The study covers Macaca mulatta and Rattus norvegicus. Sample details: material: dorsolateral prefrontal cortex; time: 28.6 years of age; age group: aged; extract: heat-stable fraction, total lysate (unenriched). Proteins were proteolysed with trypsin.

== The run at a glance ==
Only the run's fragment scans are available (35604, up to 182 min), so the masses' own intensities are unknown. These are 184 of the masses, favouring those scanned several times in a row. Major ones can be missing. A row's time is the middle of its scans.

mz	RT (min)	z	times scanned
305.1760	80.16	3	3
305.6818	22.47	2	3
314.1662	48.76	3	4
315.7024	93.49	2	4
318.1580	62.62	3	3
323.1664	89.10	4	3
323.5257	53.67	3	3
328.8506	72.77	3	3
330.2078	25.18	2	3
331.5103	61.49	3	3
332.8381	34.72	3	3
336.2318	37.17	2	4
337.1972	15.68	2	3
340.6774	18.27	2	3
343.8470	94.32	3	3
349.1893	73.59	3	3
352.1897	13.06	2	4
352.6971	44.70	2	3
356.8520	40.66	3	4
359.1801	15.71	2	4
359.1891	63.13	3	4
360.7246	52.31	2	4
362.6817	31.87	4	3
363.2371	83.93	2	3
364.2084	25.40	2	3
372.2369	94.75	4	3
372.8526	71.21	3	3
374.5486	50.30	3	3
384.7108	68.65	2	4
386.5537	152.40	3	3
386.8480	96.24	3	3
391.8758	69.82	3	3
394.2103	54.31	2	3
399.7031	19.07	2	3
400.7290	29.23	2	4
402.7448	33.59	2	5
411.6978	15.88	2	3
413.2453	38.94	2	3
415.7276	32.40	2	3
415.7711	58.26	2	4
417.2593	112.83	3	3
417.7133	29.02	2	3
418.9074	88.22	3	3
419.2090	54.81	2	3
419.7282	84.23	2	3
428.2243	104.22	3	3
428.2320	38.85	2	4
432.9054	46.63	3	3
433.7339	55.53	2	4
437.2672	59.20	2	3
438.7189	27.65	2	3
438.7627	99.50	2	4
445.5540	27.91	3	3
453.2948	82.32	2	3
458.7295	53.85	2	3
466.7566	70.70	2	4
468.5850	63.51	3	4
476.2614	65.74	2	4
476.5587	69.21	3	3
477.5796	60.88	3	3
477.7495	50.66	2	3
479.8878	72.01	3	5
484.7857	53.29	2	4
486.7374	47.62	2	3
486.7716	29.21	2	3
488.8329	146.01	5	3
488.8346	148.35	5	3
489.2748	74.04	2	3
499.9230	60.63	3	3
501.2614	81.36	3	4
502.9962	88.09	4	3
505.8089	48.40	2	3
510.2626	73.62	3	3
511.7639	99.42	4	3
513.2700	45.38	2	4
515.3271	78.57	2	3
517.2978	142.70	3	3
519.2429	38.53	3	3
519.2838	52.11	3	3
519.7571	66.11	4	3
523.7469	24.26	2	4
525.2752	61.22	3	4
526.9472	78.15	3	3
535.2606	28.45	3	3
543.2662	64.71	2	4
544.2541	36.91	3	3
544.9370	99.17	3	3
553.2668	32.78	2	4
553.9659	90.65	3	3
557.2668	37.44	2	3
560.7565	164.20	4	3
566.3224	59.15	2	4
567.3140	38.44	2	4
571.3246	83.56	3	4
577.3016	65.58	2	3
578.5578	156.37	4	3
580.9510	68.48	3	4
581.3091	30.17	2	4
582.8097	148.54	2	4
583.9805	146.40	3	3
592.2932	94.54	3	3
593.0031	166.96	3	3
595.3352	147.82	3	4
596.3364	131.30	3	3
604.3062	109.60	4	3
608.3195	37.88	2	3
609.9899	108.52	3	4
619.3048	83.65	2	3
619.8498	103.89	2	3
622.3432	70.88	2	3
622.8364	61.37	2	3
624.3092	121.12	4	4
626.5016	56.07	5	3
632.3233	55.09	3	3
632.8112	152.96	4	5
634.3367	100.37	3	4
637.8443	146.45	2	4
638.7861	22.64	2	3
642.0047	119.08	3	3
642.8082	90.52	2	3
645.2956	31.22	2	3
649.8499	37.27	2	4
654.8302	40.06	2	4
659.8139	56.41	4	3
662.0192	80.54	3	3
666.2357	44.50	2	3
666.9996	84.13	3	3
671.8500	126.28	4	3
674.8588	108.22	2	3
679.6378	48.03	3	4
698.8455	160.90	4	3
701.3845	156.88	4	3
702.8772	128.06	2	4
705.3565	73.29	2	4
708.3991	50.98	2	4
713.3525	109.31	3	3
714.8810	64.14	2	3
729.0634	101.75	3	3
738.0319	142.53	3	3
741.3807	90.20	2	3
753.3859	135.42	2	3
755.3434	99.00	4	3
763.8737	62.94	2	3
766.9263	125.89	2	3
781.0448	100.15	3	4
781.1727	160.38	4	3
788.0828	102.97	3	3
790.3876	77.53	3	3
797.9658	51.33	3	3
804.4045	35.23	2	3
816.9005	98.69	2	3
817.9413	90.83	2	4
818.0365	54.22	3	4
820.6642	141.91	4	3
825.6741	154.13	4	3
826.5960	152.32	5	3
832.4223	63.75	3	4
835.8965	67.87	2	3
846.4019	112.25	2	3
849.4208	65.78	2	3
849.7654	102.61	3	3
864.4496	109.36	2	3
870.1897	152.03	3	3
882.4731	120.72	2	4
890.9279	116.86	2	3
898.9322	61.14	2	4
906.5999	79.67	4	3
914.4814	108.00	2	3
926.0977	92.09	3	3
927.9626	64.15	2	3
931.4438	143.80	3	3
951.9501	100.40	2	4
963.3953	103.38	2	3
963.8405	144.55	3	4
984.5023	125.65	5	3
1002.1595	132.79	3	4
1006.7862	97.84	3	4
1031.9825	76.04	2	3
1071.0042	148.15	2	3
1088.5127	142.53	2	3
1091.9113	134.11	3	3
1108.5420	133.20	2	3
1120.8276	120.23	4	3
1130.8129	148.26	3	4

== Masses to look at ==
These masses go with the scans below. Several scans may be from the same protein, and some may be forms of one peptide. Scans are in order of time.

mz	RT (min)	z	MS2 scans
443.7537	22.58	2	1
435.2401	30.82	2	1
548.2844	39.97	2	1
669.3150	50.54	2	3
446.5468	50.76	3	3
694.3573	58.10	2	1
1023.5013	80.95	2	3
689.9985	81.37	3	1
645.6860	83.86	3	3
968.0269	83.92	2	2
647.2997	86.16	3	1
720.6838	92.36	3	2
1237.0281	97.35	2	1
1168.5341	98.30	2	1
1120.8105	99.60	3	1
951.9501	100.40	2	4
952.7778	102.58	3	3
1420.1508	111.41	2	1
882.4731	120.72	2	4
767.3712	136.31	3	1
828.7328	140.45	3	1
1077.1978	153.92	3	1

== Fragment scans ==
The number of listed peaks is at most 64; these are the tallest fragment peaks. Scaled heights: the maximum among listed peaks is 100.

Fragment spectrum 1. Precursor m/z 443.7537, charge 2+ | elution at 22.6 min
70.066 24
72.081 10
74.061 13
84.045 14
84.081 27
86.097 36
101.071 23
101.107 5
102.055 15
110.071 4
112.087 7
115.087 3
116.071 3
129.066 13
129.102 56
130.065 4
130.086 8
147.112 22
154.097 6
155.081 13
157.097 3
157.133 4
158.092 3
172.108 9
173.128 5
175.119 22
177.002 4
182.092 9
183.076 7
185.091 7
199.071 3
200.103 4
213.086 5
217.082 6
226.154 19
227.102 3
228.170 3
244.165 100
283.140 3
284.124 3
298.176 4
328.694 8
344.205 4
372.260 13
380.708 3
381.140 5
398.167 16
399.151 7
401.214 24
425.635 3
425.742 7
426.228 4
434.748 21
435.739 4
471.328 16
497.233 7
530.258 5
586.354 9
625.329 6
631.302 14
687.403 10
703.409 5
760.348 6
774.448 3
Peak assignments: 147.11 y1 +K, 244.17 y2 +P, 372.26 y3 +K, 471.33 y4 +V, 586.35 y5 +D, 687.40 y6 +T, 344.21 y6^2, 200.10 b2 +QA, 129.10 y1-H2O, 130.09 y1-NH3, 226.15 y2-H2O, 182.09 b2-H2O, 183.08 b2-NH3, 283.14 b3-H2O, 284.12 b3-NH3, 398.17 b4-H2O, 399.15 b4-NH3, 497.23 b5-H2O, 625.33 b6-H2O, 101.07 a1, 172.11 a2, 434.75 prec-H2O^2, 199.07 internal-TD-H2O, 217.08 internal-TD, 228.17 internal-VK, 70.07 Imm-P, 72.08 Imm-V, 74.06 Imm-T, 84.05 Imm-Q-NH3, 84.08 Imm-K-NH3, 101.11 Imm-K
Best match: QATDVKPK (near certain, 99%)

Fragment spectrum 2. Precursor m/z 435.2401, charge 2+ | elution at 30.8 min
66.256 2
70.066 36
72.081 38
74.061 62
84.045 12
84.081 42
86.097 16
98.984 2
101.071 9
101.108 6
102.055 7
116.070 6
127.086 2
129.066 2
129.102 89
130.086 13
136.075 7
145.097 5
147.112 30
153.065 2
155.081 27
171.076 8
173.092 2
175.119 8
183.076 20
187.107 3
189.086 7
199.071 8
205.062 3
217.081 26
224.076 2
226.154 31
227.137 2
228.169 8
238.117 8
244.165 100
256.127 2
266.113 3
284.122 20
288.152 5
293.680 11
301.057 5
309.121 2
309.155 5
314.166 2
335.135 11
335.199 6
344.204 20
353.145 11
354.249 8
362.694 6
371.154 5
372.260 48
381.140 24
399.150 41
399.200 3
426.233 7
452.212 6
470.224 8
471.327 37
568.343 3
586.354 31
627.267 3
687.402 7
Relative to scan 1, this peptide measures about 17.03 Da lighter. The peaks in common include that scan's y1, y2, y3, y4, y5, y6 and y6^2. Moved by the same mass: scan 1's b2 to 183.08.
Peak assignments: 147.11 y1 +K, 244.17 y2 +P, 372.26 y3 +K, 471.33 y4 +V, 586.35 y5 +D, 293.68 y5^2, 687.40 y6 +T, 344.20 y6^2, 183.08 b2 +[Gln->pyro-Glu]-QA, 284.12 b3 +T, 399.15 b4 +D, 129.10 y1-H2O, 130.09 y1-NH3, 226.15 y2-H2O, 227.14 y2-NH3, 354.25 y3-H2O, 568.34 y5-H2O, 335.20 y6-H2O^2, 266.11 b3-H2O, 381.14 b4-H2O, 84.05 a1, 155.08 a2, 256.13 a3, 371.15 a4, 426.23 prec-H2O^2, 145.10 internal-AT-CO, 173.09 internal-AT, 189.09 internal-TD-CO, 199.07 internal-TD-H2O, 217.08 internal-TD, 228.17 internal-VK, 70.07 Imm-P, 72.08 Imm-V, 74.06 Imm-T, 84.08 Imm-K-NH3, 101.07 Imm-Q, 101.11 Imm-K
Best match: [Gln->pyro-Glu]-QATDVKPK (near certain, 99%)

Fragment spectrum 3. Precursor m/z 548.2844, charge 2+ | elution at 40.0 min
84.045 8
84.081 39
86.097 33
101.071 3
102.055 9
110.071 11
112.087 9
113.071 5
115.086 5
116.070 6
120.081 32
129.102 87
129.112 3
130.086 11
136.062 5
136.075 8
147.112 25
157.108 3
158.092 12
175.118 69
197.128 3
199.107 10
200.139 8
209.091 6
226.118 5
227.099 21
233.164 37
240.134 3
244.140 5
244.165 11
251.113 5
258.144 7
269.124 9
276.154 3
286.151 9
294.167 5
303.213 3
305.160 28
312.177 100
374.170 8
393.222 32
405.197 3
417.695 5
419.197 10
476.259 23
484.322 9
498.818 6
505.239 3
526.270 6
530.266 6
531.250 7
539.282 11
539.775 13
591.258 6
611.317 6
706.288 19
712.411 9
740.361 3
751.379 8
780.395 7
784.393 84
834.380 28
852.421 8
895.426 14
Peak assignments: 175.12 y1 +R, 312.18 y2 +H, 751.38 y6, 852.42 y7 +T, 244.14 b2 +SR, 784.39 b7, 157.11 y1-H2O, 158.09 y1-NH3, 294.17 y2-H2O, 539.28 prec-H2O^2, 539.78 prec-NH3^2, 84.05 Imm-Q-NH3, 101.07 Imm-Q, 110.07 Imm-H, 112.09 Imm-R-NH3, 129.11 Imm-R
Best match: SRTPVQDHR (very likely, 90%)

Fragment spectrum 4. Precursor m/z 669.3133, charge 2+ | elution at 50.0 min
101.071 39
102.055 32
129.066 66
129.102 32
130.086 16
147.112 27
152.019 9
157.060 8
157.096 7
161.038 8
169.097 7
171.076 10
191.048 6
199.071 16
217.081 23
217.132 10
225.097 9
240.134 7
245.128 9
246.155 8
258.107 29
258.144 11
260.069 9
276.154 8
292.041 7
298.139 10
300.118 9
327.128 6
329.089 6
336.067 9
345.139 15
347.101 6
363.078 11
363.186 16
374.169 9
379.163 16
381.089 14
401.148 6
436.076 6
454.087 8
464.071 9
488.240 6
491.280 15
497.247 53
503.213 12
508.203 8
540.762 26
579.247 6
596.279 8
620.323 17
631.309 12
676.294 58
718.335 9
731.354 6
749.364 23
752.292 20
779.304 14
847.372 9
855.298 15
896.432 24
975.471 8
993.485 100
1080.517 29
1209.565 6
Peak assignments: 147.11 y1 +K, 276.15 y2 +E, 363.19 y3 +S, 491.28 y4 +K, 620.32 y5 +E, 749.36 y6 +E, 896.43 y7 +F, 993.49 y8 +P, 497.25 y8^2, 1080.52 y9 +S, 540.76 y9^2, 1209.57 y10 +E, 129.07 b2 +GA, 258.11 b3 +E, 345.14 b4 +S, 129.10 y1-H2O, 130.09 y1-NH3, 258.14 y2-H2O, 731.35 y6-H2O, 975.47 y8-H2O, 488.24 y8-H2O^2, 596.28 y10-H2O^2, 327.13 b4-H2O, 101.07 a2, 199.07 internal-ES-H2O, 217.08 internal-ES, 217.13 internal-PF-CO, 245.13 internal-PF, 374.17 internal-PFE, 503.21 internal-PFEE, 631.31 internal-PFEEK, 718.34 internal-PFEEKS, 102.06 Imm-E
Best match: GAESPFEEKSEK (near certain, 99%)

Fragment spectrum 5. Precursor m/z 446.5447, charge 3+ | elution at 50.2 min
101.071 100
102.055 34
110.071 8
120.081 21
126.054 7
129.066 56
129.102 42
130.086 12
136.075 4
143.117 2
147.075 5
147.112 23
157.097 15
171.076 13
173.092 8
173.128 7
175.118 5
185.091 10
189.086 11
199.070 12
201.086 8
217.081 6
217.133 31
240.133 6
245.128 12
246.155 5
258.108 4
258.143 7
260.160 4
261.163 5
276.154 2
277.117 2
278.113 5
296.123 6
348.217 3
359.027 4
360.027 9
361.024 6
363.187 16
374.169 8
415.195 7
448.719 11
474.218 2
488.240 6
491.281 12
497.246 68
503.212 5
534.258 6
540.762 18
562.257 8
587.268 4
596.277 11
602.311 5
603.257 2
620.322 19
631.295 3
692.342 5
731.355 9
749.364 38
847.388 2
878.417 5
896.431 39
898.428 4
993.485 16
The same neutral mass as scan 4, at another charge and at about the same time. The peaks in common include scan 4's y3, y4, y5, y6, y7, y8, y8^2 and y9^2.
Peak assignments: 147.11 y1 +K, 276.15 y2 +E, 363.19 y3 +S, 491.28 y4 +K, 620.32 y5 +E, 749.36 y6 +E, 896.43 y7 +F, 448.72 y7^2, 993.49 y8 +P, 497.25 y8^2, 540.76 y9^2 +S, 129.07 b2 +GA, 258.11 b3 +E, 129.10 y1-H2O, 130.09 y1-NH3, 258.14 y2-H2O, 173.09 y3-H2O^2, 602.31 y5-H2O, 731.36 y6-H2O, 878.42 y7-H2O, 488.24 y8-H2O^2, 596.28 y10-H2O^2, 101.07 a2, 157.10 internal-SP-CO, 185.09 internal-SP, 189.09 internal-ES-CO, 199.07 internal-ES-H2O, 201.09 internal-AE, 217.08 internal-ES, 217.13 internal-PF-CO, 245.13 internal-PF, 277.12 internal-FE, 374.17 internal-PFE, 474.22 internal-EEKS, 503.21 internal-PFEE, 534.26 internal-FEEK, 102.06 Imm-E, 120.08 Imm-F
Best match: GAESPFEEKSEK (near certain, 99%)

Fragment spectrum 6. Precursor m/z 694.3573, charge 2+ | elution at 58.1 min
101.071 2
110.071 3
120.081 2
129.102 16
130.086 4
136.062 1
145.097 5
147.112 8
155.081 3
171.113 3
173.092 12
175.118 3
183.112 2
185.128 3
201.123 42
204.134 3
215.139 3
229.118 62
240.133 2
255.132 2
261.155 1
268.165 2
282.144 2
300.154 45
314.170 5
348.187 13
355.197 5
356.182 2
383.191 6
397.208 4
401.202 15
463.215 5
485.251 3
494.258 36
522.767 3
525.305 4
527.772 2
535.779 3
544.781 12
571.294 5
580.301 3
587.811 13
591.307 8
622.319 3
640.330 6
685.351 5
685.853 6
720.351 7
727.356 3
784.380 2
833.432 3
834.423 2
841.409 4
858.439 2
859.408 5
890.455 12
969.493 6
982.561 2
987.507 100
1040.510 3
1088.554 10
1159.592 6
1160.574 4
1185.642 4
Peak assignments: 147.11 y1 +K, 204.13 y2 +G, 261.16 y3 +G, 348.19 y4 +S, 463.22 y5 +D, 591.31 y6 +K, 720.35 y7 +E, 833.43 y8 +L, 890.46 y9 +G, 987.51 y10 +P, 494.26 y10^2, 1088.55 y11 +T, 544.78 y11^2, 1159.59 y12 +A, 580.30 y12^2, 229.12 b2 +DL, 300.15 b3 +A, 401.20 b4 +T, 129.10 y1-H2O, 130.09 y1-NH3, 969.49 y10-H2O, 485.25 y10-H2O^2, 535.78 y11-H2O^2, 571.29 y12-H2O^2, 282.14 b3-H2O, 383.19 b4-H2O, 201.12 a2, 685.35 prec-H2O^2, 145.10 internal-AT-CO, 155.08 internal-PG, 171.11 internal-GL, 173.09 internal-AT, 185.13 internal-LA, 268.17 internal-PGL, 397.21 internal-PGLE, 525.31 internal-PGLEK, 640.33 internal-PGLEKD, 685.85 prec-H2O^2+i
Best match: DLATPGLEKDSGGK (near certain, 99%)

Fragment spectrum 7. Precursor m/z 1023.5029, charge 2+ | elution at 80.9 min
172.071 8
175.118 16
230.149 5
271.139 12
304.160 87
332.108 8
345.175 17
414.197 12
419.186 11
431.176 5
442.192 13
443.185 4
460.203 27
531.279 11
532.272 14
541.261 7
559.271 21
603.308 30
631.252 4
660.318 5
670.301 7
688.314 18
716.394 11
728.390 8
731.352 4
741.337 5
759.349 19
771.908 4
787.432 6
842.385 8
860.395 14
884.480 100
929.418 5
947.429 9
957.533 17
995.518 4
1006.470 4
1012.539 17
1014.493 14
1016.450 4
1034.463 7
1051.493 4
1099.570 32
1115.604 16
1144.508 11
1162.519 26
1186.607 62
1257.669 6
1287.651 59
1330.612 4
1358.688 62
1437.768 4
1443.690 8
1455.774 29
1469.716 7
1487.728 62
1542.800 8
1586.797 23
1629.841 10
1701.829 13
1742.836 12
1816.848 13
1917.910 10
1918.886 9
Peak assignments: 175.12 y1 +R, 304.16 y2 +E, 419.19 y3 +D, 532.27 y4 +L, 603.31 y5 +A, 716.39 y6 +L, 787.43 y7 +A, 884.48 y8 +P, 1012.54 y9 +Q, 1099.57 y10 +S, 1186.61 y11 +S, 1287.65 y12 +T, 1358.69 y13 +A, 1487.73 y14 +E, 1586.80 y15 +V, 1701.83 y16 +D, 1816.85 y17 +D, 1917.91 y18 +T, 230.15 b2 +KT, 345.18 b3 +D, 460.20 b4 +D, 559.27 b5 +V, 688.31 b6 +E, 759.35 b7 +A, 860.40 b8 +T, 947.43 b9 +S, 1034.46 b10 +S, 1162.52 b11 +Q, 1330.61 b13 +PA, 1443.69 b14 +L, 1742.84 b17 +ALD, 995.52 y9-NH3, 1469.72 y14-H2O, 442.19 b4-H2O, 541.26 b5-H2O, 670.30 b6-H2O, 741.34 b7-H2O, 842.39 b8-H2O, 929.42 b9-H2O, 1016.45 b10-H2O, 1144.51 b11-H2O, 531.28 a5, 660.32 a6, 731.35 a7, 1006.47 a10, 1014.49 prec-H2O^2, 332.11 internal-TDD, 431.18 internal-TDDV
Best match: KTDDVEATSSQPALALDER (near certain, 99%)

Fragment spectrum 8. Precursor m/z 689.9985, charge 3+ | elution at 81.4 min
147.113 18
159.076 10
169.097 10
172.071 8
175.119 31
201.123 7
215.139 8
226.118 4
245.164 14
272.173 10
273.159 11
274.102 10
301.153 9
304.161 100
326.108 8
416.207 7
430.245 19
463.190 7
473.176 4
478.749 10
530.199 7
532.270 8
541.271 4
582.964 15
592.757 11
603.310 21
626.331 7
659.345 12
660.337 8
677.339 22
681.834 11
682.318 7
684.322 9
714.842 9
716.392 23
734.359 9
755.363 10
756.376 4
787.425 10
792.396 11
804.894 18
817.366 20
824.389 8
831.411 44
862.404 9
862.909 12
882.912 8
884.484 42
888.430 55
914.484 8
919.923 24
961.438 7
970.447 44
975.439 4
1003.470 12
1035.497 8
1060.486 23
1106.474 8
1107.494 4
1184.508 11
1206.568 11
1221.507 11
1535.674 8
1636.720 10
Compared with scan 7, this peptide measures about 21.98 Da heavier. The peaks in common include scan 7's y1, y2, y4, y5, y6, y7 and y8. Moved by the same mass: scan 7's b11 to 1184.51.
Peak assignments: 175.12 y1 +R, 304.16 y2 +E, 532.27 y4 +LD, 603.31 y5 +A, 716.39 y6 +L, 787.43 y7 +A, 884.48 y8 +P, 755.36 y14^2, 804.89 y15^2 +V, 862.40 y16^2 +D, 919.92 y17^2 +D, 970.45 y18^2 +T, 1184.51 b11, 592.76 b11^2, 882.91 b17^2, 961.44 y18-H2O^2, 684.32 prec-NH3^3, 169.10 internal-PA, 226.12 internal-QP, 862.91 y16^2+i
Best match: KTDDVEATSSQPALALDER + a sodium ion in place of a proton (+21.982 Da) (site open) (very likely, 90%)

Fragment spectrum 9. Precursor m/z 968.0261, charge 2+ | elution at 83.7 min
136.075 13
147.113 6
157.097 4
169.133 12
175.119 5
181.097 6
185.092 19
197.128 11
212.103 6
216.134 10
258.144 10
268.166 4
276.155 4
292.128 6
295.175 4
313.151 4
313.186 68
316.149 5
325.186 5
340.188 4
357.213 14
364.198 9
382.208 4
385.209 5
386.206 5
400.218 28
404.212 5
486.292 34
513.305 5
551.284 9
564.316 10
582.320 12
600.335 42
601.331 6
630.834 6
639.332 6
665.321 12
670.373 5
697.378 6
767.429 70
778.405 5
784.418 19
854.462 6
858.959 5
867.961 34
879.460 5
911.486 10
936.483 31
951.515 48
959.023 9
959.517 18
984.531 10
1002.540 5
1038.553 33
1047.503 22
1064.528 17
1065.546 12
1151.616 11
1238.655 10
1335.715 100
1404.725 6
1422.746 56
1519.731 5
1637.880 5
Peak assignments: 147.11 y1 +K, 276.16 y2 +E, 486.29 y4 +PL, 670.37 y6 +PS, 767.43 y7 +P, 854.46 y8 +S, 951.52 y9 +P, 1038.55 y10 +S, 1151.62 y11 +L, 1238.66 y12 +S, 1335.72 y13 +P, 1422.75 y14 +S, 1637.88 y16 +SK, 867.96 y17^2 +P, 911.49 y18^2 +S, 385.21 b4, 513.31 b5 +K, 600.34 b6 +S, 697.38 b7 +P, 784.42 b8 +S, 984.53 b10 +LS, 258.14 y2-H2O, 1404.73 y14-H2O, 858.96 y17-H2O^2, 582.32 b6-H2O, 357.21 a4, 959.02 prec-H2O^2, 959.52 prec-NH3^2, 157.10 internal-SP-CO, 185.09 internal-SP, 216.13 internal-SK, 295.18 internal-PSK-H2O, 313.19 internal-PSK, 340.19 internal-PLE, 400.22 internal-SPSK
Best match: LSPSKSPSLSPSPPSPLEK (near certain, 99%)

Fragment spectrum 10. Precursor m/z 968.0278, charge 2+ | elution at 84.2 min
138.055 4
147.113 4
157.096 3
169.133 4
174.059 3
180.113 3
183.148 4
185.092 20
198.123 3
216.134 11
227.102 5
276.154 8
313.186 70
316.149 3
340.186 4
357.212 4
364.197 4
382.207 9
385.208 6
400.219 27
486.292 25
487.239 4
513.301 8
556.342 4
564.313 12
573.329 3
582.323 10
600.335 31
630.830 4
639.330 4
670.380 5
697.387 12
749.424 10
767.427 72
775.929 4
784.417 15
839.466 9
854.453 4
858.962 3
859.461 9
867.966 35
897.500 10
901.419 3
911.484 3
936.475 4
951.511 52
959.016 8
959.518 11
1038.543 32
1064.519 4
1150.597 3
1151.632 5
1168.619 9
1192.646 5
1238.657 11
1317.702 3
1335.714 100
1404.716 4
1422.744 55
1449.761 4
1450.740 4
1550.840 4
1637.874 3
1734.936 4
Same precursor as scan 9. Recurring here: that scan's y10, y11, y12, y13, y14, y16, y17^2 and y18^2.
Peak assignments: 147.11 y1 +K, 276.15 y2 +E, 486.29 y4 +PL, 573.33 y5 +S, 670.38 y6 +P, 767.43 y7 +P, 854.45 y8 +S, 951.51 y9 +P, 1038.54 y10 +S, 1151.63 y11 +L, 1238.66 y12 +S, 1335.71 y13 +P, 1422.74 y14 +S, 1550.84 y15 +K, 775.93 y15^2, 1637.87 y16 +S, 1734.94 y17 +P, 867.97 y17^2, 911.48 y18^2 +S, 385.21 b4, 513.30 b5 +K, 600.34 b6 +S, 697.39 b7 +P, 784.42 b8 +S, 897.50 b9 +L, 1168.62 b12 +SPS, 1449.76 b15 +PPS, 749.42 y7-H2O, 1317.70 y13-H2O, 1404.72 y14-H2O, 858.96 y17-H2O^2, 859.46 y17-NH3^2, 582.32 b6-H2O, 1150.60 b12-H2O, 357.21 a4, 959.02 prec-H2O^2, 959.52 prec-NH3^2, 157.10 internal-SP-CO, 185.09 internal-SP, 198.12 internal-SK-H2O, 216.13 internal-SK, 313.19 internal-PSK, 340.19 internal-PLE, 400.22 internal-SPSK
Best match: LSPSKSPSLSPSPPSPLEK (near certain, 99%)

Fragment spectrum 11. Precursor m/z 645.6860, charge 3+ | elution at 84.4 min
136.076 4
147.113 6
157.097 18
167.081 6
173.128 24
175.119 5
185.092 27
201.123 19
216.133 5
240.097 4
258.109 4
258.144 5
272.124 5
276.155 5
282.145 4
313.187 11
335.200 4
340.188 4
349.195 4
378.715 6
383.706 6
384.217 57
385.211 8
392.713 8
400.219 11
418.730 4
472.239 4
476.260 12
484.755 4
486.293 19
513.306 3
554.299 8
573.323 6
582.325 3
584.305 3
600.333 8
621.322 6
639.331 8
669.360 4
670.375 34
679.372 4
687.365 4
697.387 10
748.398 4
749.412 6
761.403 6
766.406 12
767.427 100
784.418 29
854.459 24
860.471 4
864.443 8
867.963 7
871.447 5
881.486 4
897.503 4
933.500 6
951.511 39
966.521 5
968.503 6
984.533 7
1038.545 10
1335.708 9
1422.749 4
The same neutral mass as scan 9, at another charge. The peaks in common include scan 9's y6, y7, y8, y9, y10, y13, y14 and y17^2.
Peak assignments: 147.11 y1 +K, 276.16 y2 +E, 486.29 y4 +PL, 573.32 y5 +S, 670.38 y6 +P, 767.43 y7 +P, 384.22 y7^2, 854.46 y8 +S, 951.51 y9 +P, 476.26 y9^2, 1038.55 y10 +S, 1335.71 y13 +PSL, 1422.75 y14 +S, 867.96 y17^2 +PSK, 201.12 b2 +LS, 385.21 b4 +PS, 513.31 b5 +K, 600.33 b6 +S, 697.39 b7 +P, 349.20 b7^2, 784.42 b8 +S, 392.71 b8^2, 897.50 b9 +L, 984.53 b10 +S, 258.14 y2-H2O, 749.41 y7-H2O, 418.73 y8-H2O^2, 933.50 y9-H2O, 582.33 b6-H2O, 679.37 b7-H2O, 340.19 b7-H2O^2, 766.41 b8-H2O, 383.71 b8-H2O^2, 966.52 b10-H2O, 173.13 a2, 157.10 internal-SP-CO, 167.08 internal-SP-H2O, 185.09 internal-SP, 216.13 internal-SK, 272.12 internal-SPS, 282.15 internal-PSP, 313.19 internal-PSK, 400.22 internal-SPSK, 584.31 internal-PSKSPS, 621.32 internal-PPSPLE
Best match: LSPSKSPSLSPSPPSPLEK (near certain, 99%)

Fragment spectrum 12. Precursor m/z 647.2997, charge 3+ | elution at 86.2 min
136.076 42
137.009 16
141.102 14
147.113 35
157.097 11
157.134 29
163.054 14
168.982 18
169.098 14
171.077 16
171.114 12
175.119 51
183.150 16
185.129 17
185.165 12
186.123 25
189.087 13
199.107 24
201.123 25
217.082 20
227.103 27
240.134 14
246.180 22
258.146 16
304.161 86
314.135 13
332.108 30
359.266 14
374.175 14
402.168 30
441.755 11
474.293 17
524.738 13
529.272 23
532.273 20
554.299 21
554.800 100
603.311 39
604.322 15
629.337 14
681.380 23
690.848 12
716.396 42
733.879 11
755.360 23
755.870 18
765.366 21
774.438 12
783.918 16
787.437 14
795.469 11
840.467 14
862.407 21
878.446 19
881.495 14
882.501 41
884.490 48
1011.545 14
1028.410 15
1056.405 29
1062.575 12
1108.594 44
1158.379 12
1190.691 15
Compared with scan 8, the neutral mass is about 128.10 Da lighter. The peaks in common include scan 8's y2, y4, y5, y6, y7, y8, y14^2 and y16^2. Moved by the same mass: scan 8's b11 to 1056.41 (b10 here).
Peak assignments: 175.12 y1 +R, 304.16 y2 +E, 532.27 y4 +LD, 603.31 y5 +A, 716.40 y6 +L, 787.44 y7 +A, 884.49 y8 +P, 755.36 y14^2, 862.41 y16^2 +DV, 217.08 b2 +TD, 332.11 b3 +D, 1056.41 b10, 402.17 y3-NH3, 189.09 a2, 1028.41 a10
Best match: TDDVEATSSQPALALDER, carrying a sodium ion in place of a proton (+21.982 Da) at an undetermined site (very likely, 90%)

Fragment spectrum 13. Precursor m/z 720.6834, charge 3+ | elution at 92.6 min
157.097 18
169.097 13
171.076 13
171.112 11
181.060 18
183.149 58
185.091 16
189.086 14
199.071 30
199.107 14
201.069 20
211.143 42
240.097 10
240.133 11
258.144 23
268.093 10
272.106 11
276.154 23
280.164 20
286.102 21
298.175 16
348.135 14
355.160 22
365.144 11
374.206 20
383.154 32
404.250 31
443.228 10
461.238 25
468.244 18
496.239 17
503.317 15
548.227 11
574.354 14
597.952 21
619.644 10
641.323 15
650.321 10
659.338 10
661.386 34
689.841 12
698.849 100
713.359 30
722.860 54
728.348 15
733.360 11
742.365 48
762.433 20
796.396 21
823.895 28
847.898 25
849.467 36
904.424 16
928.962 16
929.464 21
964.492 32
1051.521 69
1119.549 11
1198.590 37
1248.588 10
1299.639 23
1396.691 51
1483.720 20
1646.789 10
Peak assignments: 276.15 y2 +EK, 404.25 y3 +K, 503.32 y4 +V, 574.35 y5 +A, 661.39 y6 +S, 762.43 y7 +T, 849.47 y8 +S, 964.49 y9 +D, 1051.52 y10 +S, 1198.59 y11 +F, 1299.64 y12 +T, 650.32 y12^2, 1396.69 y13 +P, 698.85 y13^2, 1483.72 y14 +S, 742.37 y14^2, 1646.79 y15 +Y, 823.90 y15^2, 928.96 y17^2 +PL, 619.64 y17^3, 258.14 y2-H2O, 641.32 y12-H2O^2, 689.84 y13-H2O^2, 733.36 y14-H2O^2, 199.07 b2-H2O, 286.10 b3-H2O, 383.15 b4-H2O, 496.24 b5-H2O, 189.09 a2, 157.10 internal-SP-CO, 171.11 internal-AV, 183.15 internal-PL-CO, 185.09 internal-SP, 199.11 internal-PT, 211.14 internal-PL, 280.16 internal-SPL-H2O, 298.18 internal-SPL, 374.21 internal-PLY, 461.24 internal-SPLY, 659.34 internal-PLYSPT, 929.46 y17^2+i
Best match: ESSPLYSPTFSDSTSAVKEK (near certain, 99%)

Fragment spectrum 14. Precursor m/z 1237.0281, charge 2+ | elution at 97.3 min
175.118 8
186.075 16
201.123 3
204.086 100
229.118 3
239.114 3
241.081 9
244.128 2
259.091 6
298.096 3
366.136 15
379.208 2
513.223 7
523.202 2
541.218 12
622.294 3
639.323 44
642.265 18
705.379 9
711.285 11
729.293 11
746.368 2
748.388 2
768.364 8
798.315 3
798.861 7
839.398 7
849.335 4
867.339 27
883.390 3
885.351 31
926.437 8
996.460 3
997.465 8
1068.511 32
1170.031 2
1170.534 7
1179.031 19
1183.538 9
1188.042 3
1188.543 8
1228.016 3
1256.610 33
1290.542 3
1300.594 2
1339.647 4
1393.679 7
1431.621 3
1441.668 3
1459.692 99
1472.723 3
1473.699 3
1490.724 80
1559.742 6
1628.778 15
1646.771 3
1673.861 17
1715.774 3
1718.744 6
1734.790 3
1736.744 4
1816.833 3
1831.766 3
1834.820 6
Peak assignments: 175.12 y1 +R, 379.21 y3 +GF, 639.32 y5 +PY, 768.36 y6 +E, 839.40 y7 +A, 926.44 y8 +S, 997.47 y9 +A, 1068.51 y10 +A, 1183.54 y11 +D, 1393.68 y13 +PI, 1490.72 y14 +P, 1831.77 y17 +SSS[Phospho], 244.13 b3 +TAA, 541.22 b5 +C[Carbamidomethyl]H, 642.27 b6 +T, 729.29 b7 +S, 622.29 y5-NH3, 1472.72 y14-H2O, 1473.70 y14-NH3, 1559.74 y15-H3PO4, 1646.77 y16-H3PO4, 523.20 b5-H2O, 711.29 b7-H2O, 798.32 b8-H2O, 885.35 b9-H3PO4, 1736.74 b18-H3PO4, 513.22 a5, 1188.04 prec-H3PO4^2, 1228.02 prec-H2O^2, 201.12 internal-ID-CO, 229.12 internal-ID, 239.11 internal-HT, 298.10 internal-C[Carbamidomethyl]H
Best match: TAAC[Carbamidomethyl]HTSSS[Phospho]PPIDAASAEPYGFR (very likely, 95%)

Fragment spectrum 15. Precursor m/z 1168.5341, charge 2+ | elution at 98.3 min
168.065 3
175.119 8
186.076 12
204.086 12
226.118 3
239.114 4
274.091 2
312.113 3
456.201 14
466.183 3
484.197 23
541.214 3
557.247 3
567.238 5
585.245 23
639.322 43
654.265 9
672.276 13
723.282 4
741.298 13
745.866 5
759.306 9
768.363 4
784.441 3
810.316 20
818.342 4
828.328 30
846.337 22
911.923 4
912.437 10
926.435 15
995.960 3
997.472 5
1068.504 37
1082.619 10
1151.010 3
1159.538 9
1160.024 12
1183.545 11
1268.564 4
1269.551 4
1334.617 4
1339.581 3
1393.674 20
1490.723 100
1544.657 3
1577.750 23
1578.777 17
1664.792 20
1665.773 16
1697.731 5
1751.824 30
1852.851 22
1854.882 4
Compared with scan 14, the neutral mass is about 136.99 Da lighter. Shared peaks include that scan's y5, y6, y8, y9, y10, y11, y13 and y14.
Peak assignments: 175.12 y1 +R, 639.32 y5, 768.36 y6 +E, 926.44 y8 +SA, 997.47 y9 +A, 1068.50 y10 +A, 1183.55 y11 +D, 1393.67 y13 +PI, 1490.72 y14 +P, 745.87 y14^2, 1577.75 y15 +S, 1664.79 y16 +S, 1751.82 y17 +S, 1852.85 y18 +T, 484.20 b5, 585.25 b6 +T, 672.28 b7 +S, 759.31 b8 +S, 846.34 b9 +S, 1268.56 b13, 1339.58 b14 +A, 1697.73 b18, 226.12 b3-H2O, 466.18 b5-H2O, 567.24 b6-H2O, 654.27 b7-H2O, 741.30 b8-H2O, 828.33 b9-H2O, 456.20 a5, 557.25 a6, 818.34 a9, 1159.54 prec-H2O^2, 1160.02 prec-NH3^2, 239.11 internal-HT, 312.11 internal-ACH
Best match: TAACHTSSSPPIDAASAEPYGFR (near certain, 99%)

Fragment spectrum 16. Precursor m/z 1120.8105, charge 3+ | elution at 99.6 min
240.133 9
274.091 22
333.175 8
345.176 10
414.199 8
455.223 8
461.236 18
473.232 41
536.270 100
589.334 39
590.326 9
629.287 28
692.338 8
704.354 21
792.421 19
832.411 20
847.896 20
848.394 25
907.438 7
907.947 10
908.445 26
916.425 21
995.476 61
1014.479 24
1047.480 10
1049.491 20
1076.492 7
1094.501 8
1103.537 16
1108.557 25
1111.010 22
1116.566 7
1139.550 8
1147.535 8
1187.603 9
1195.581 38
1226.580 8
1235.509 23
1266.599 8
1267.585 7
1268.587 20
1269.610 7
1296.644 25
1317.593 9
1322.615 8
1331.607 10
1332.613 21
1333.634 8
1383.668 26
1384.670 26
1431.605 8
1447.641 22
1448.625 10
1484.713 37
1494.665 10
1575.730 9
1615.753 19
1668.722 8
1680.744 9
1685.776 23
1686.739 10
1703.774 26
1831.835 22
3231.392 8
Peak assignments: 333.18 y3 +EGK, 461.24 y4 +Q, 589.33 y5 +K, 704.35 y6 +D, 832.41 y7 +Q, 995.48 y8 +Y, 1108.56 y9 +L, 1195.58 y10 +S, 1296.64 y11 +T, 1383.67 y12 +S, 692.34 y12^2, 1484.71 y13 +T, 1615.75 y14 +M, 1831.84 y16 +SE, 916.43 y16^2, 1014.48 y18^2 +PV, 1317.59 y23^2, 345.18 b3 +SEK, 473.23 b4 +Q, 1268.59 y23-H3PO4^2, 455.22 b4-H2O, 629.29 b6-H3PO4, 1431.61 b13-H3PO4, 1384.67 y12+i
Best match: SEKQSS[Phospho]PDQVS[Phospho]PVSEMTSTSLYQDKQEGK (very likely, 85%) or SEKQS[Phospho]SPDQVS[Phospho]PVSEMTSTSLYQDKQEGK (long shot, 15%)
Too few site-determining ions to place the modification firmly.

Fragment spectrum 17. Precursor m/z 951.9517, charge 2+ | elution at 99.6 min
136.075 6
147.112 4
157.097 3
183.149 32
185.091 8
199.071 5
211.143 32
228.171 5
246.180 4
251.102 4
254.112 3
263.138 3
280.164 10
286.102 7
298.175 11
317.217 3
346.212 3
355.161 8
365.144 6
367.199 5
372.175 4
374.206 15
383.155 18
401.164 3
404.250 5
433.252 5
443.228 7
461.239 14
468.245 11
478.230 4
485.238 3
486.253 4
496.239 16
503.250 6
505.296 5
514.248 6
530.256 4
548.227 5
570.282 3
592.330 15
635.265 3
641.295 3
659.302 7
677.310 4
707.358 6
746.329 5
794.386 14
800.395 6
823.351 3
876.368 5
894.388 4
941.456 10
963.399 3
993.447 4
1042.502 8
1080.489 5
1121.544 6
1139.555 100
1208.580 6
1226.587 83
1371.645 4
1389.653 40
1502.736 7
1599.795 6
Relative to scan 13, this peptide measures about 257.14 Da lighter. Moved by the same mass: scan 13's y3 to 147.11 (y1 here), y4 to 246.18 (y2 here), y5 to 317.22 (y3 here), y6 to 404.25 (y4 here), y7 to 505.30 (y5 here).
Peak assignments: 147.11 y1 +K, 246.18 y2 +V, 317.22 y3 +A, 404.25 y4 +S, 505.30 y5 +T, 592.33 y6 +S, 707.36 y7 +D, 794.39 y8 +S, 941.46 y9 +F, 1042.50 y10 +T, 1139.56 y11 +P, 570.28 y11^2, 1226.59 y12 +S, 1389.65 y13 +Y, 1502.74 y14 +L, 1599.80 y15 +P, 800.40 y15^2, 401.16 b4, 514.25 b5 +L, 677.31 b6 +Y, 228.17 y2-H2O, 1121.54 y11-H2O, 1208.58 y12-H2O, 1371.65 y13-H2O, 199.07 b2-H2O, 286.10 b3-H2O, 383.16 b4-H2O, 496.24 b5-H2O, 659.30 b6-H2O, 746.33 b7-H2O, 486.25 a5, 157.10 internal-SP-CO, 183.15 internal-PL-CO, 185.09 internal-SP, 211.14 internal-PL, 251.10 internal-YS, 280.16 internal-SPL-H2O, 298.18 internal-SPL, 374.21 internal-PLY, 461.24 internal-SPLY, 635.27 internal-PTFSDS, 136.08 Imm-Y
Best match: ESSPLYSPTFSDSTSAVK (near certain, 99%)

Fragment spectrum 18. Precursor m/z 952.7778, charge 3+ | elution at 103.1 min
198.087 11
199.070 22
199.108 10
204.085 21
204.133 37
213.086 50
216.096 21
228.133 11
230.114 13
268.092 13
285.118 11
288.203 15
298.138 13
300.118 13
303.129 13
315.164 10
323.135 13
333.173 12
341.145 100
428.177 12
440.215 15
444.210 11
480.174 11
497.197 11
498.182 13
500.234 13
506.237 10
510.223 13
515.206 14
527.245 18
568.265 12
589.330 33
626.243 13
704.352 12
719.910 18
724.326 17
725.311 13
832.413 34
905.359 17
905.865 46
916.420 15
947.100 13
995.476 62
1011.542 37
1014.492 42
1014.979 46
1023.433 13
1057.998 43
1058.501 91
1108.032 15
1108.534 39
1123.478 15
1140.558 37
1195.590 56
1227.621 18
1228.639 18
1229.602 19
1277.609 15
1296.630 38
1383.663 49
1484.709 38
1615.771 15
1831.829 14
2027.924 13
Compared with scan 16, this peptide measures about 504.10 Da lighter. The peaks in common include scan 16's y10, y11, y12, y13, y14, y16, y16^2 and y18^2.
Peak assignments: 204.13 y2 +GK, 333.17 y3 +E, 589.33 y5 +KQ, 704.35 y6 +D, 832.41 y7 +Q, 995.48 y8 +Y, 1195.59 y10 +SL, 1296.63 y11 +T, 1383.66 y12 +S, 1484.71 y13 +T, 1615.77 y14 +M, 1831.83 y16 +SE, 916.42 y16^2, 2027.92 y18 +PV, 1014.49 y18^2, 1058.00 y19^2 +S, 1277.61 y23^2, 216.10 b2 +QS, 303.13 b3 +S, 515.21 b5 +PD, 315.16 y3-H2O, 444.21 y4-NH3, 198.09 b2-H2O, 199.07 b2-NH3, 285.12 b3-H2O, 497.20 b5-H2O, 498.18 b5-NH3, 626.24 b6-NH3, 724.33 b7-H2O, 725.31 b7-NH3, 947.10 prec-NH3^3, 213.09 internal-PD, 228.13 internal-QV, 300.12 internal-SPD, 341.15 internal-PDQ, 428.18 internal-SPDQ, 440.22 internal-PDQV, 527.25 internal-PDQVS, 1058.50 y19^2+i
Best match: QSSPDQVSPVSEMTSTSLYQDKQEGK (near certain, 99%)

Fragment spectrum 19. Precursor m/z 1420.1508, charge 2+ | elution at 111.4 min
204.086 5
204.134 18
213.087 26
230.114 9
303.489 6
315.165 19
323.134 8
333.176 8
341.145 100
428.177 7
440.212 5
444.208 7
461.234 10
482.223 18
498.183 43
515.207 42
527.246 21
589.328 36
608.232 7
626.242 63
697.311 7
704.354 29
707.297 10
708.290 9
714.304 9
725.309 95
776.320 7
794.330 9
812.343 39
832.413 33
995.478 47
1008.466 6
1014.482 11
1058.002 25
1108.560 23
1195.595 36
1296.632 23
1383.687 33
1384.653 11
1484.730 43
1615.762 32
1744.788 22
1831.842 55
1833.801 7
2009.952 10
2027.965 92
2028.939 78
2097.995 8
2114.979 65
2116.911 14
Compared with scan 18, this peptide measures about 17.02 Da lighter. Shared peaks include that scan's y11, y12, y13, y14, y16, y18, y18^2 and y19^2. Moved by the same mass: scan 18's b5 to 498.18.
Peak assignments: 204.13 y2 +GK, 333.18 y3 +E, 461.23 y4 +Q, 589.33 y5 +K, 704.35 y6 +D, 832.41 y7 +Q, 995.48 y8 +Y, 1108.56 y9 +L, 1195.60 y10 +S, 1296.63 y11 +T, 1383.69 y12 +S, 1484.73 y13 +T, 1615.76 y14 +M, 1744.79 y15 +E, 1831.84 y16 +S, 2027.97 y18 +PV, 1014.48 y18^2, 2114.98 y19 +S, 1058.00 y19^2, 498.18 b5, 626.24 b6 +Q, 725.31 b7 +V, 812.34 b8 +S, 1008.47 b10 +PV, 315.17 y3-H2O, 444.21 y4-NH3, 2009.95 y18-H2O, 608.23 b6-H2O, 707.30 b7-H2O, 708.29 b7-NH3, 794.33 b8-H2O, 697.31 a7, 213.09 internal-PD, 341.15 internal-PDQ, 428.18 internal-SPDQ, 440.21 internal-PDQV, 527.25 internal-PDQVS
Best match: [Gln->pyro-Glu]-QSSPDQVSPVSEMTSTSLYQDKQEGK (near certain, 99%)

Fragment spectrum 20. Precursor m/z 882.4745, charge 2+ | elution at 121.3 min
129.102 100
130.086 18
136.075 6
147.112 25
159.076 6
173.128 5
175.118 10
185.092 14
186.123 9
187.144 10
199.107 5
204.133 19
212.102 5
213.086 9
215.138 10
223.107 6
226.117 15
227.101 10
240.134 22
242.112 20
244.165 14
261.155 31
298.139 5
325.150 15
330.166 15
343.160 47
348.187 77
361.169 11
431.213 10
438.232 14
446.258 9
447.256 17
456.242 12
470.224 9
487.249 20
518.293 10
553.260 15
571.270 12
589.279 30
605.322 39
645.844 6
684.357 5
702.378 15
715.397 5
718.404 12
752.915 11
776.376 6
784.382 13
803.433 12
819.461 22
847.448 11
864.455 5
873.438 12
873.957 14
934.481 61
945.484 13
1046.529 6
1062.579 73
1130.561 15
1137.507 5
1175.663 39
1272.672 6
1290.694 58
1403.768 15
Peak assignments: 147.11 y1 +K, 204.13 y2 +G, 261.16 y3 +G, 348.19 y4 +S, 447.26 y5 +V, 518.29 y6 +A, 605.32 y7 +S, 718.40 y8 +I, 819.46 y9 +T, 934.48 y10 +D, 1062.58 y11 +K, 1175.66 y12 +I, 1290.69 y13 +D, 645.84 y13^2, 1403.77 y14 +L, 752.92 y15^2 +T, 803.43 y16^2 +T, 159.08 b2 +AS, 361.17 b4 +TT, 589.28 b6 +LD, 945.48 b9 +IKD, 1046.53 b10 +T, 129.10 y1-H2O, 130.09 y1-NH3, 186.12 y2-H2O, 1272.67 y13-H2O, 242.11 b3-H2O, 343.16 b4-H2O, 456.24 b5-H2O, 571.27 b6-H2O, 684.36 b7-H2O, 873.96 prec-NH3^2, 187.14 internal-TL-CO, 215.14 internal-TL, 330.17 internal-TLD, 431.21 internal-TTLD
Best match: ASTTLDIKDTISAVSGGK (near certain, 99%)

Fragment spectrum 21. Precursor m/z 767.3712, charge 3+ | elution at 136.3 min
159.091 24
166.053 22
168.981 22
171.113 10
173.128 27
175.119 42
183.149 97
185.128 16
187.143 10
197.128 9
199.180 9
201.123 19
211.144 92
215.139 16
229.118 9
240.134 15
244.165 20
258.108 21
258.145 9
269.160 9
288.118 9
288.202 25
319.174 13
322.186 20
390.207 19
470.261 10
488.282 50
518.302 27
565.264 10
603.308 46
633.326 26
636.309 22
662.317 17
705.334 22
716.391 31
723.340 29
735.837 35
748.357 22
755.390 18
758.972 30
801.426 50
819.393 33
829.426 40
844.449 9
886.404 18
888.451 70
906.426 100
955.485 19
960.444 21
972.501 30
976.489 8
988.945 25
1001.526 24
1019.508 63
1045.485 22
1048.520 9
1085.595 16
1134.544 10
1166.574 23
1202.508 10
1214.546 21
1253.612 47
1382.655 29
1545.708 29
Peak assignments: 175.12 y1 +R, 319.17 y3 +SG, 390.21 y4 +A, 518.30 y5 +K, 633.33 y6 +D, 748.36 y7 +D, 819.39 y8 +A, 906.43 y9 +S, 1019.51 y10 +L, 1166.57 y11 +F, 1253.61 y12 +S, 1382.66 y13 +E, 1545.71 y14 +Y, 960.44 y18^2, 988.95 y19^2 +G, 1045.49 y20^2 +I, 211.14 b2 +PL, 755.39 b8, 1134.54 b11 +YES, 183.15 a2, 171.11 internal-IG, 173.13 internal-LS-CO, 201.12 internal-LS, 240.13 internal-IGS-H2O, 258.15 internal-IGS, 288.12 internal-ESA
Best match: PLIGSESAYESFLSADDKASGR (near certain, 99%)

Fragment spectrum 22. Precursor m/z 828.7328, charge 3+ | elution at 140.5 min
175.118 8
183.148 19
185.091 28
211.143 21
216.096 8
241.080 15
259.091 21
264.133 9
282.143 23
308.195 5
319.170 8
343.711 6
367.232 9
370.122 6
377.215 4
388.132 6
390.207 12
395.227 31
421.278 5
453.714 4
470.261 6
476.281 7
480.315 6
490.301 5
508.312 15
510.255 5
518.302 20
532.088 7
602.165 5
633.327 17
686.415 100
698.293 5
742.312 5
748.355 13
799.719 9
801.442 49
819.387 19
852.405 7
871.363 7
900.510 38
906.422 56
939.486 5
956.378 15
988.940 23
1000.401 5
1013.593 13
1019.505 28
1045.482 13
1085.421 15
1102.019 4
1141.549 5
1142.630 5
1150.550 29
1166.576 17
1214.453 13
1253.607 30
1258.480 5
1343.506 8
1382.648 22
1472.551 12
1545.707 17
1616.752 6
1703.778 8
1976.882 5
Relative to scan 21, this peptide measures about 184.08 Da heavier. Shared peaks include that scan's y9, y10, y11, y12, y13, y14, y19^2 and y20^2. Shifted by that mass: that scan's b2 to 395.23 (b4 here).
Peak assignments: 175.12 y1 +R, 319.17 y3 +SG, 390.21 y4 +A, 518.30 y5 +K, 633.33 y6 +D, 748.36 y7 +D, 819.39 y8 +A, 906.42 y9 +S, 453.71 y9^2, 1019.51 y10 +L, 510.26 y10^2, 1166.58 y11 +F, 1253.61 y12 +S, 1382.65 y13 +E, 1545.71 y14 +Y, 1616.75 y15 +A, 1703.78 y16 +S, 1976.88 y19 +GSE, 988.94 y19^2, 1045.48 y20^2 +I, 1102.02 y21^2 +L, 1150.55 y22^2 +P, 799.72 y23^3 +P, 185.09 b2 +SP, 282.14 b3 +P, 395.23 b4 +L, 508.31 b5 +I, 1141.55 y22-H2O^2, 264.13 b3-H2O, 377.22 b4-H2O, 490.30 b5-H2O, 367.23 a4, 480.32 a5, 183.15 internal-PL-CO, 211.14 internal-PL, 216.10 internal-ASG, 308.20 internal-PPL, 421.28 internal-PPLI
Best match: SPPLIGSESAYESFLSADDKASGR (near certain, 99%)

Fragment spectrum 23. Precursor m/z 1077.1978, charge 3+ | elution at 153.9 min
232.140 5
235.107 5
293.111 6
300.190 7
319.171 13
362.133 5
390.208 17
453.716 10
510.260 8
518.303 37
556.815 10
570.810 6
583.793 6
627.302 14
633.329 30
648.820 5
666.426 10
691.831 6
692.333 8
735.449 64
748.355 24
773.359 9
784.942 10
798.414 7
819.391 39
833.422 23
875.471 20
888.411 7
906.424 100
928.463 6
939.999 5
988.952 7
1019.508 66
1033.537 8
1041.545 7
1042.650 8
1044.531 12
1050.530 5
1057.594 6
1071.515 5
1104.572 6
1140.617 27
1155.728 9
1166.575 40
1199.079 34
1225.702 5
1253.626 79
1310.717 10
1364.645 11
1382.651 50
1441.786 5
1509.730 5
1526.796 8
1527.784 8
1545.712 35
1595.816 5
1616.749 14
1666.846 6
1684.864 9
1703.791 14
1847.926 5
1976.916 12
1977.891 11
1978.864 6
Against scan 22, the neutral mass is about 745.39 Da heavier. Recurring here: scan 22's y9^2, y10, y10^2, y11, y13, y14, y15 and y16. Shifted by that mass: scan 22's b4 to 1140.62 (b10 here).
Peak assignments: 232.14 y2 +GR, 319.17 y3 +S, 390.21 y4 +A, 518.30 y5 +K, 633.33 y6 +D, 748.36 y7 +D, 819.39 y8 +A, 906.42 y9 +S, 453.72 y9^2, 1019.51 y10 +L, 510.26 y10^2, 1166.58 y11 +F, 583.79 y11^2, 627.30 y12^2 +S, 1382.65 y13 +E, 691.83 y13^2, 1545.71 y14 +Y, 773.36 y14^2, 1616.75 y15 +A, 1703.79 y16 +S, 1199.08 y23^2, 300.19 b3 +VLS, 666.43 b6 +PLR, 833.42 b7 +S[Phospho], 1140.62 b10 +PPL, 570.81 b10^2, 1310.72 b12 +IG, 1526.80 b14 +SE, 1684.86 b16 +SA, 1847.93 b17 +Y, 888.41 y9-H2O, 1364.65 y13-H2O, 735.45 b7-H3PO4, 1155.73 b11-H3PO4, 1595.82 b15-H2O, 798.41 b15-H2O^2, 1666.85 b16-H2O, 875.47 b17-H3PO4^2, 940.00 b18-H3PO4^2, 1044.53 prec-H3PO4^3, 1071.52 prec-NH3^3, 235.11 internal-AY, 293.11 internal-YE, 692.33 y13^2+i
Best match: VLSPLRS[Phospho]PPLIGSESAYESFLSADDKASGR (near certain, 98%)

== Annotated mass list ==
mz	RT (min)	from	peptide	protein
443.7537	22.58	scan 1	QATDVKPK	Microtubule-associated protein 1B (G7MU92)
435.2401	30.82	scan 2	[Gln->pyro-Glu]-QATDVKPK	Microtubule-associated protein 1B (G7MU92)
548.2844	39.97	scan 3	SRTPVQDHR	Microtubule-associated protein 1B (G7MU92)
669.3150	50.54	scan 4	GAESPFEEKSEK	Microtubule-associated protein 1B (G7MU92)
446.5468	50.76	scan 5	GAESPFEEKSEK	Microtubule-associated protein 1B (G7MU92)
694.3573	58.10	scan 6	DLATPGLEKDSGGK	Microtubule-associated protein 1B (G7MU92)
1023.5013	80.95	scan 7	KTDDVEATSSQPALALDER	Microtubule-associated protein 1B (G7MU92)
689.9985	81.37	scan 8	KTDDVEATSSQPALALDER with a sodium ion in place of a proton (+21.982 Da); the site is not settled	Microtubule-associated protein 1B (G7MU92)
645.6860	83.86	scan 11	LSPSKSPSLSPSPPSPLEK	Microtubule-associated protein 1B (G7MU92)
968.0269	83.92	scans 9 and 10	LSPSKSPSLSPSPPSPLEK	Microtubule-associated protein 1B (G7MU92)
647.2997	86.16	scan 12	TDDVEATSSQPALALDER, carrying a sodium ion in place of a proton (+21.982 Da) at an undetermined site	Microtubule-associated protein 1B (G7MU92)
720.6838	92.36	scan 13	ESSPLYSPTFSDSTSAVKEK	Microtubule-associated protein 1B (G7MU92)
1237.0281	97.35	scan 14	TAAC[Carbamidomethyl]HTSSS[Phospho]PPIDAASAEPYGFR	Microtubule-associated protein 1B (G7MU92)
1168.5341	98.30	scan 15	TAACHTSSSPPIDAASAEPYGFR	Microtubule-associated protein 1B (G7MU92)
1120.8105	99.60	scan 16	SEKQSS[Phospho]PDQVS[Phospho]PVSEMTSTSLYQDKQEGK (site uncertain)	Microtubule-associated protein 1B (G7MU92)
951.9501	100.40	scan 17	ESSPLYSPTFSDSTSAVK	Microtubule-associated protein 1B (G7MU92)
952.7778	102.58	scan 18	QSSPDQVSPVSEMTSTSLYQDKQEGK	Microtubule-associated protein 1B (G7MU92)
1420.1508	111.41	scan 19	[Gln->pyro-Glu]-QSSPDQVSPVSEMTSTSLYQDKQEGK	Microtubule-associated protein 1B (G7MU92)
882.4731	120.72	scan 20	ASTTLDIKDTISAVSGGK	Microtubule-associated protein 1B (G7MU92)
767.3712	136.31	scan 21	PLIGSESAYESFLSADDKASGR	Microtubule-associated protein 1B (G7MU92)
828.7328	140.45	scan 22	SPPLIGSESAYESFLSADDKASGR	Microtubule-associated protein 1B (G7MU92)
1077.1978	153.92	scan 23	VLSPLRS[Phospho]PPLIGSESAYESFLSADDKASGR	Microtubule-associated protein 1B (G7MU92)

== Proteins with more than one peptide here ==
- Scans 1, 2, 3, 4, 5, 6, 7, 8, 9, 10, 11, 12, 13, 14, 15, 16, 17, 18, 19, 20, 21, 22 and 23: 16 peptides of Microtubule-associated protein 1B (EGK_16567, G7MU92). These scans cover residues 624-631, 1233-1269, 1394-1461, 1477-1495, 1631-1639, 1791-1833 and 1850-1863 of its 2468 residues.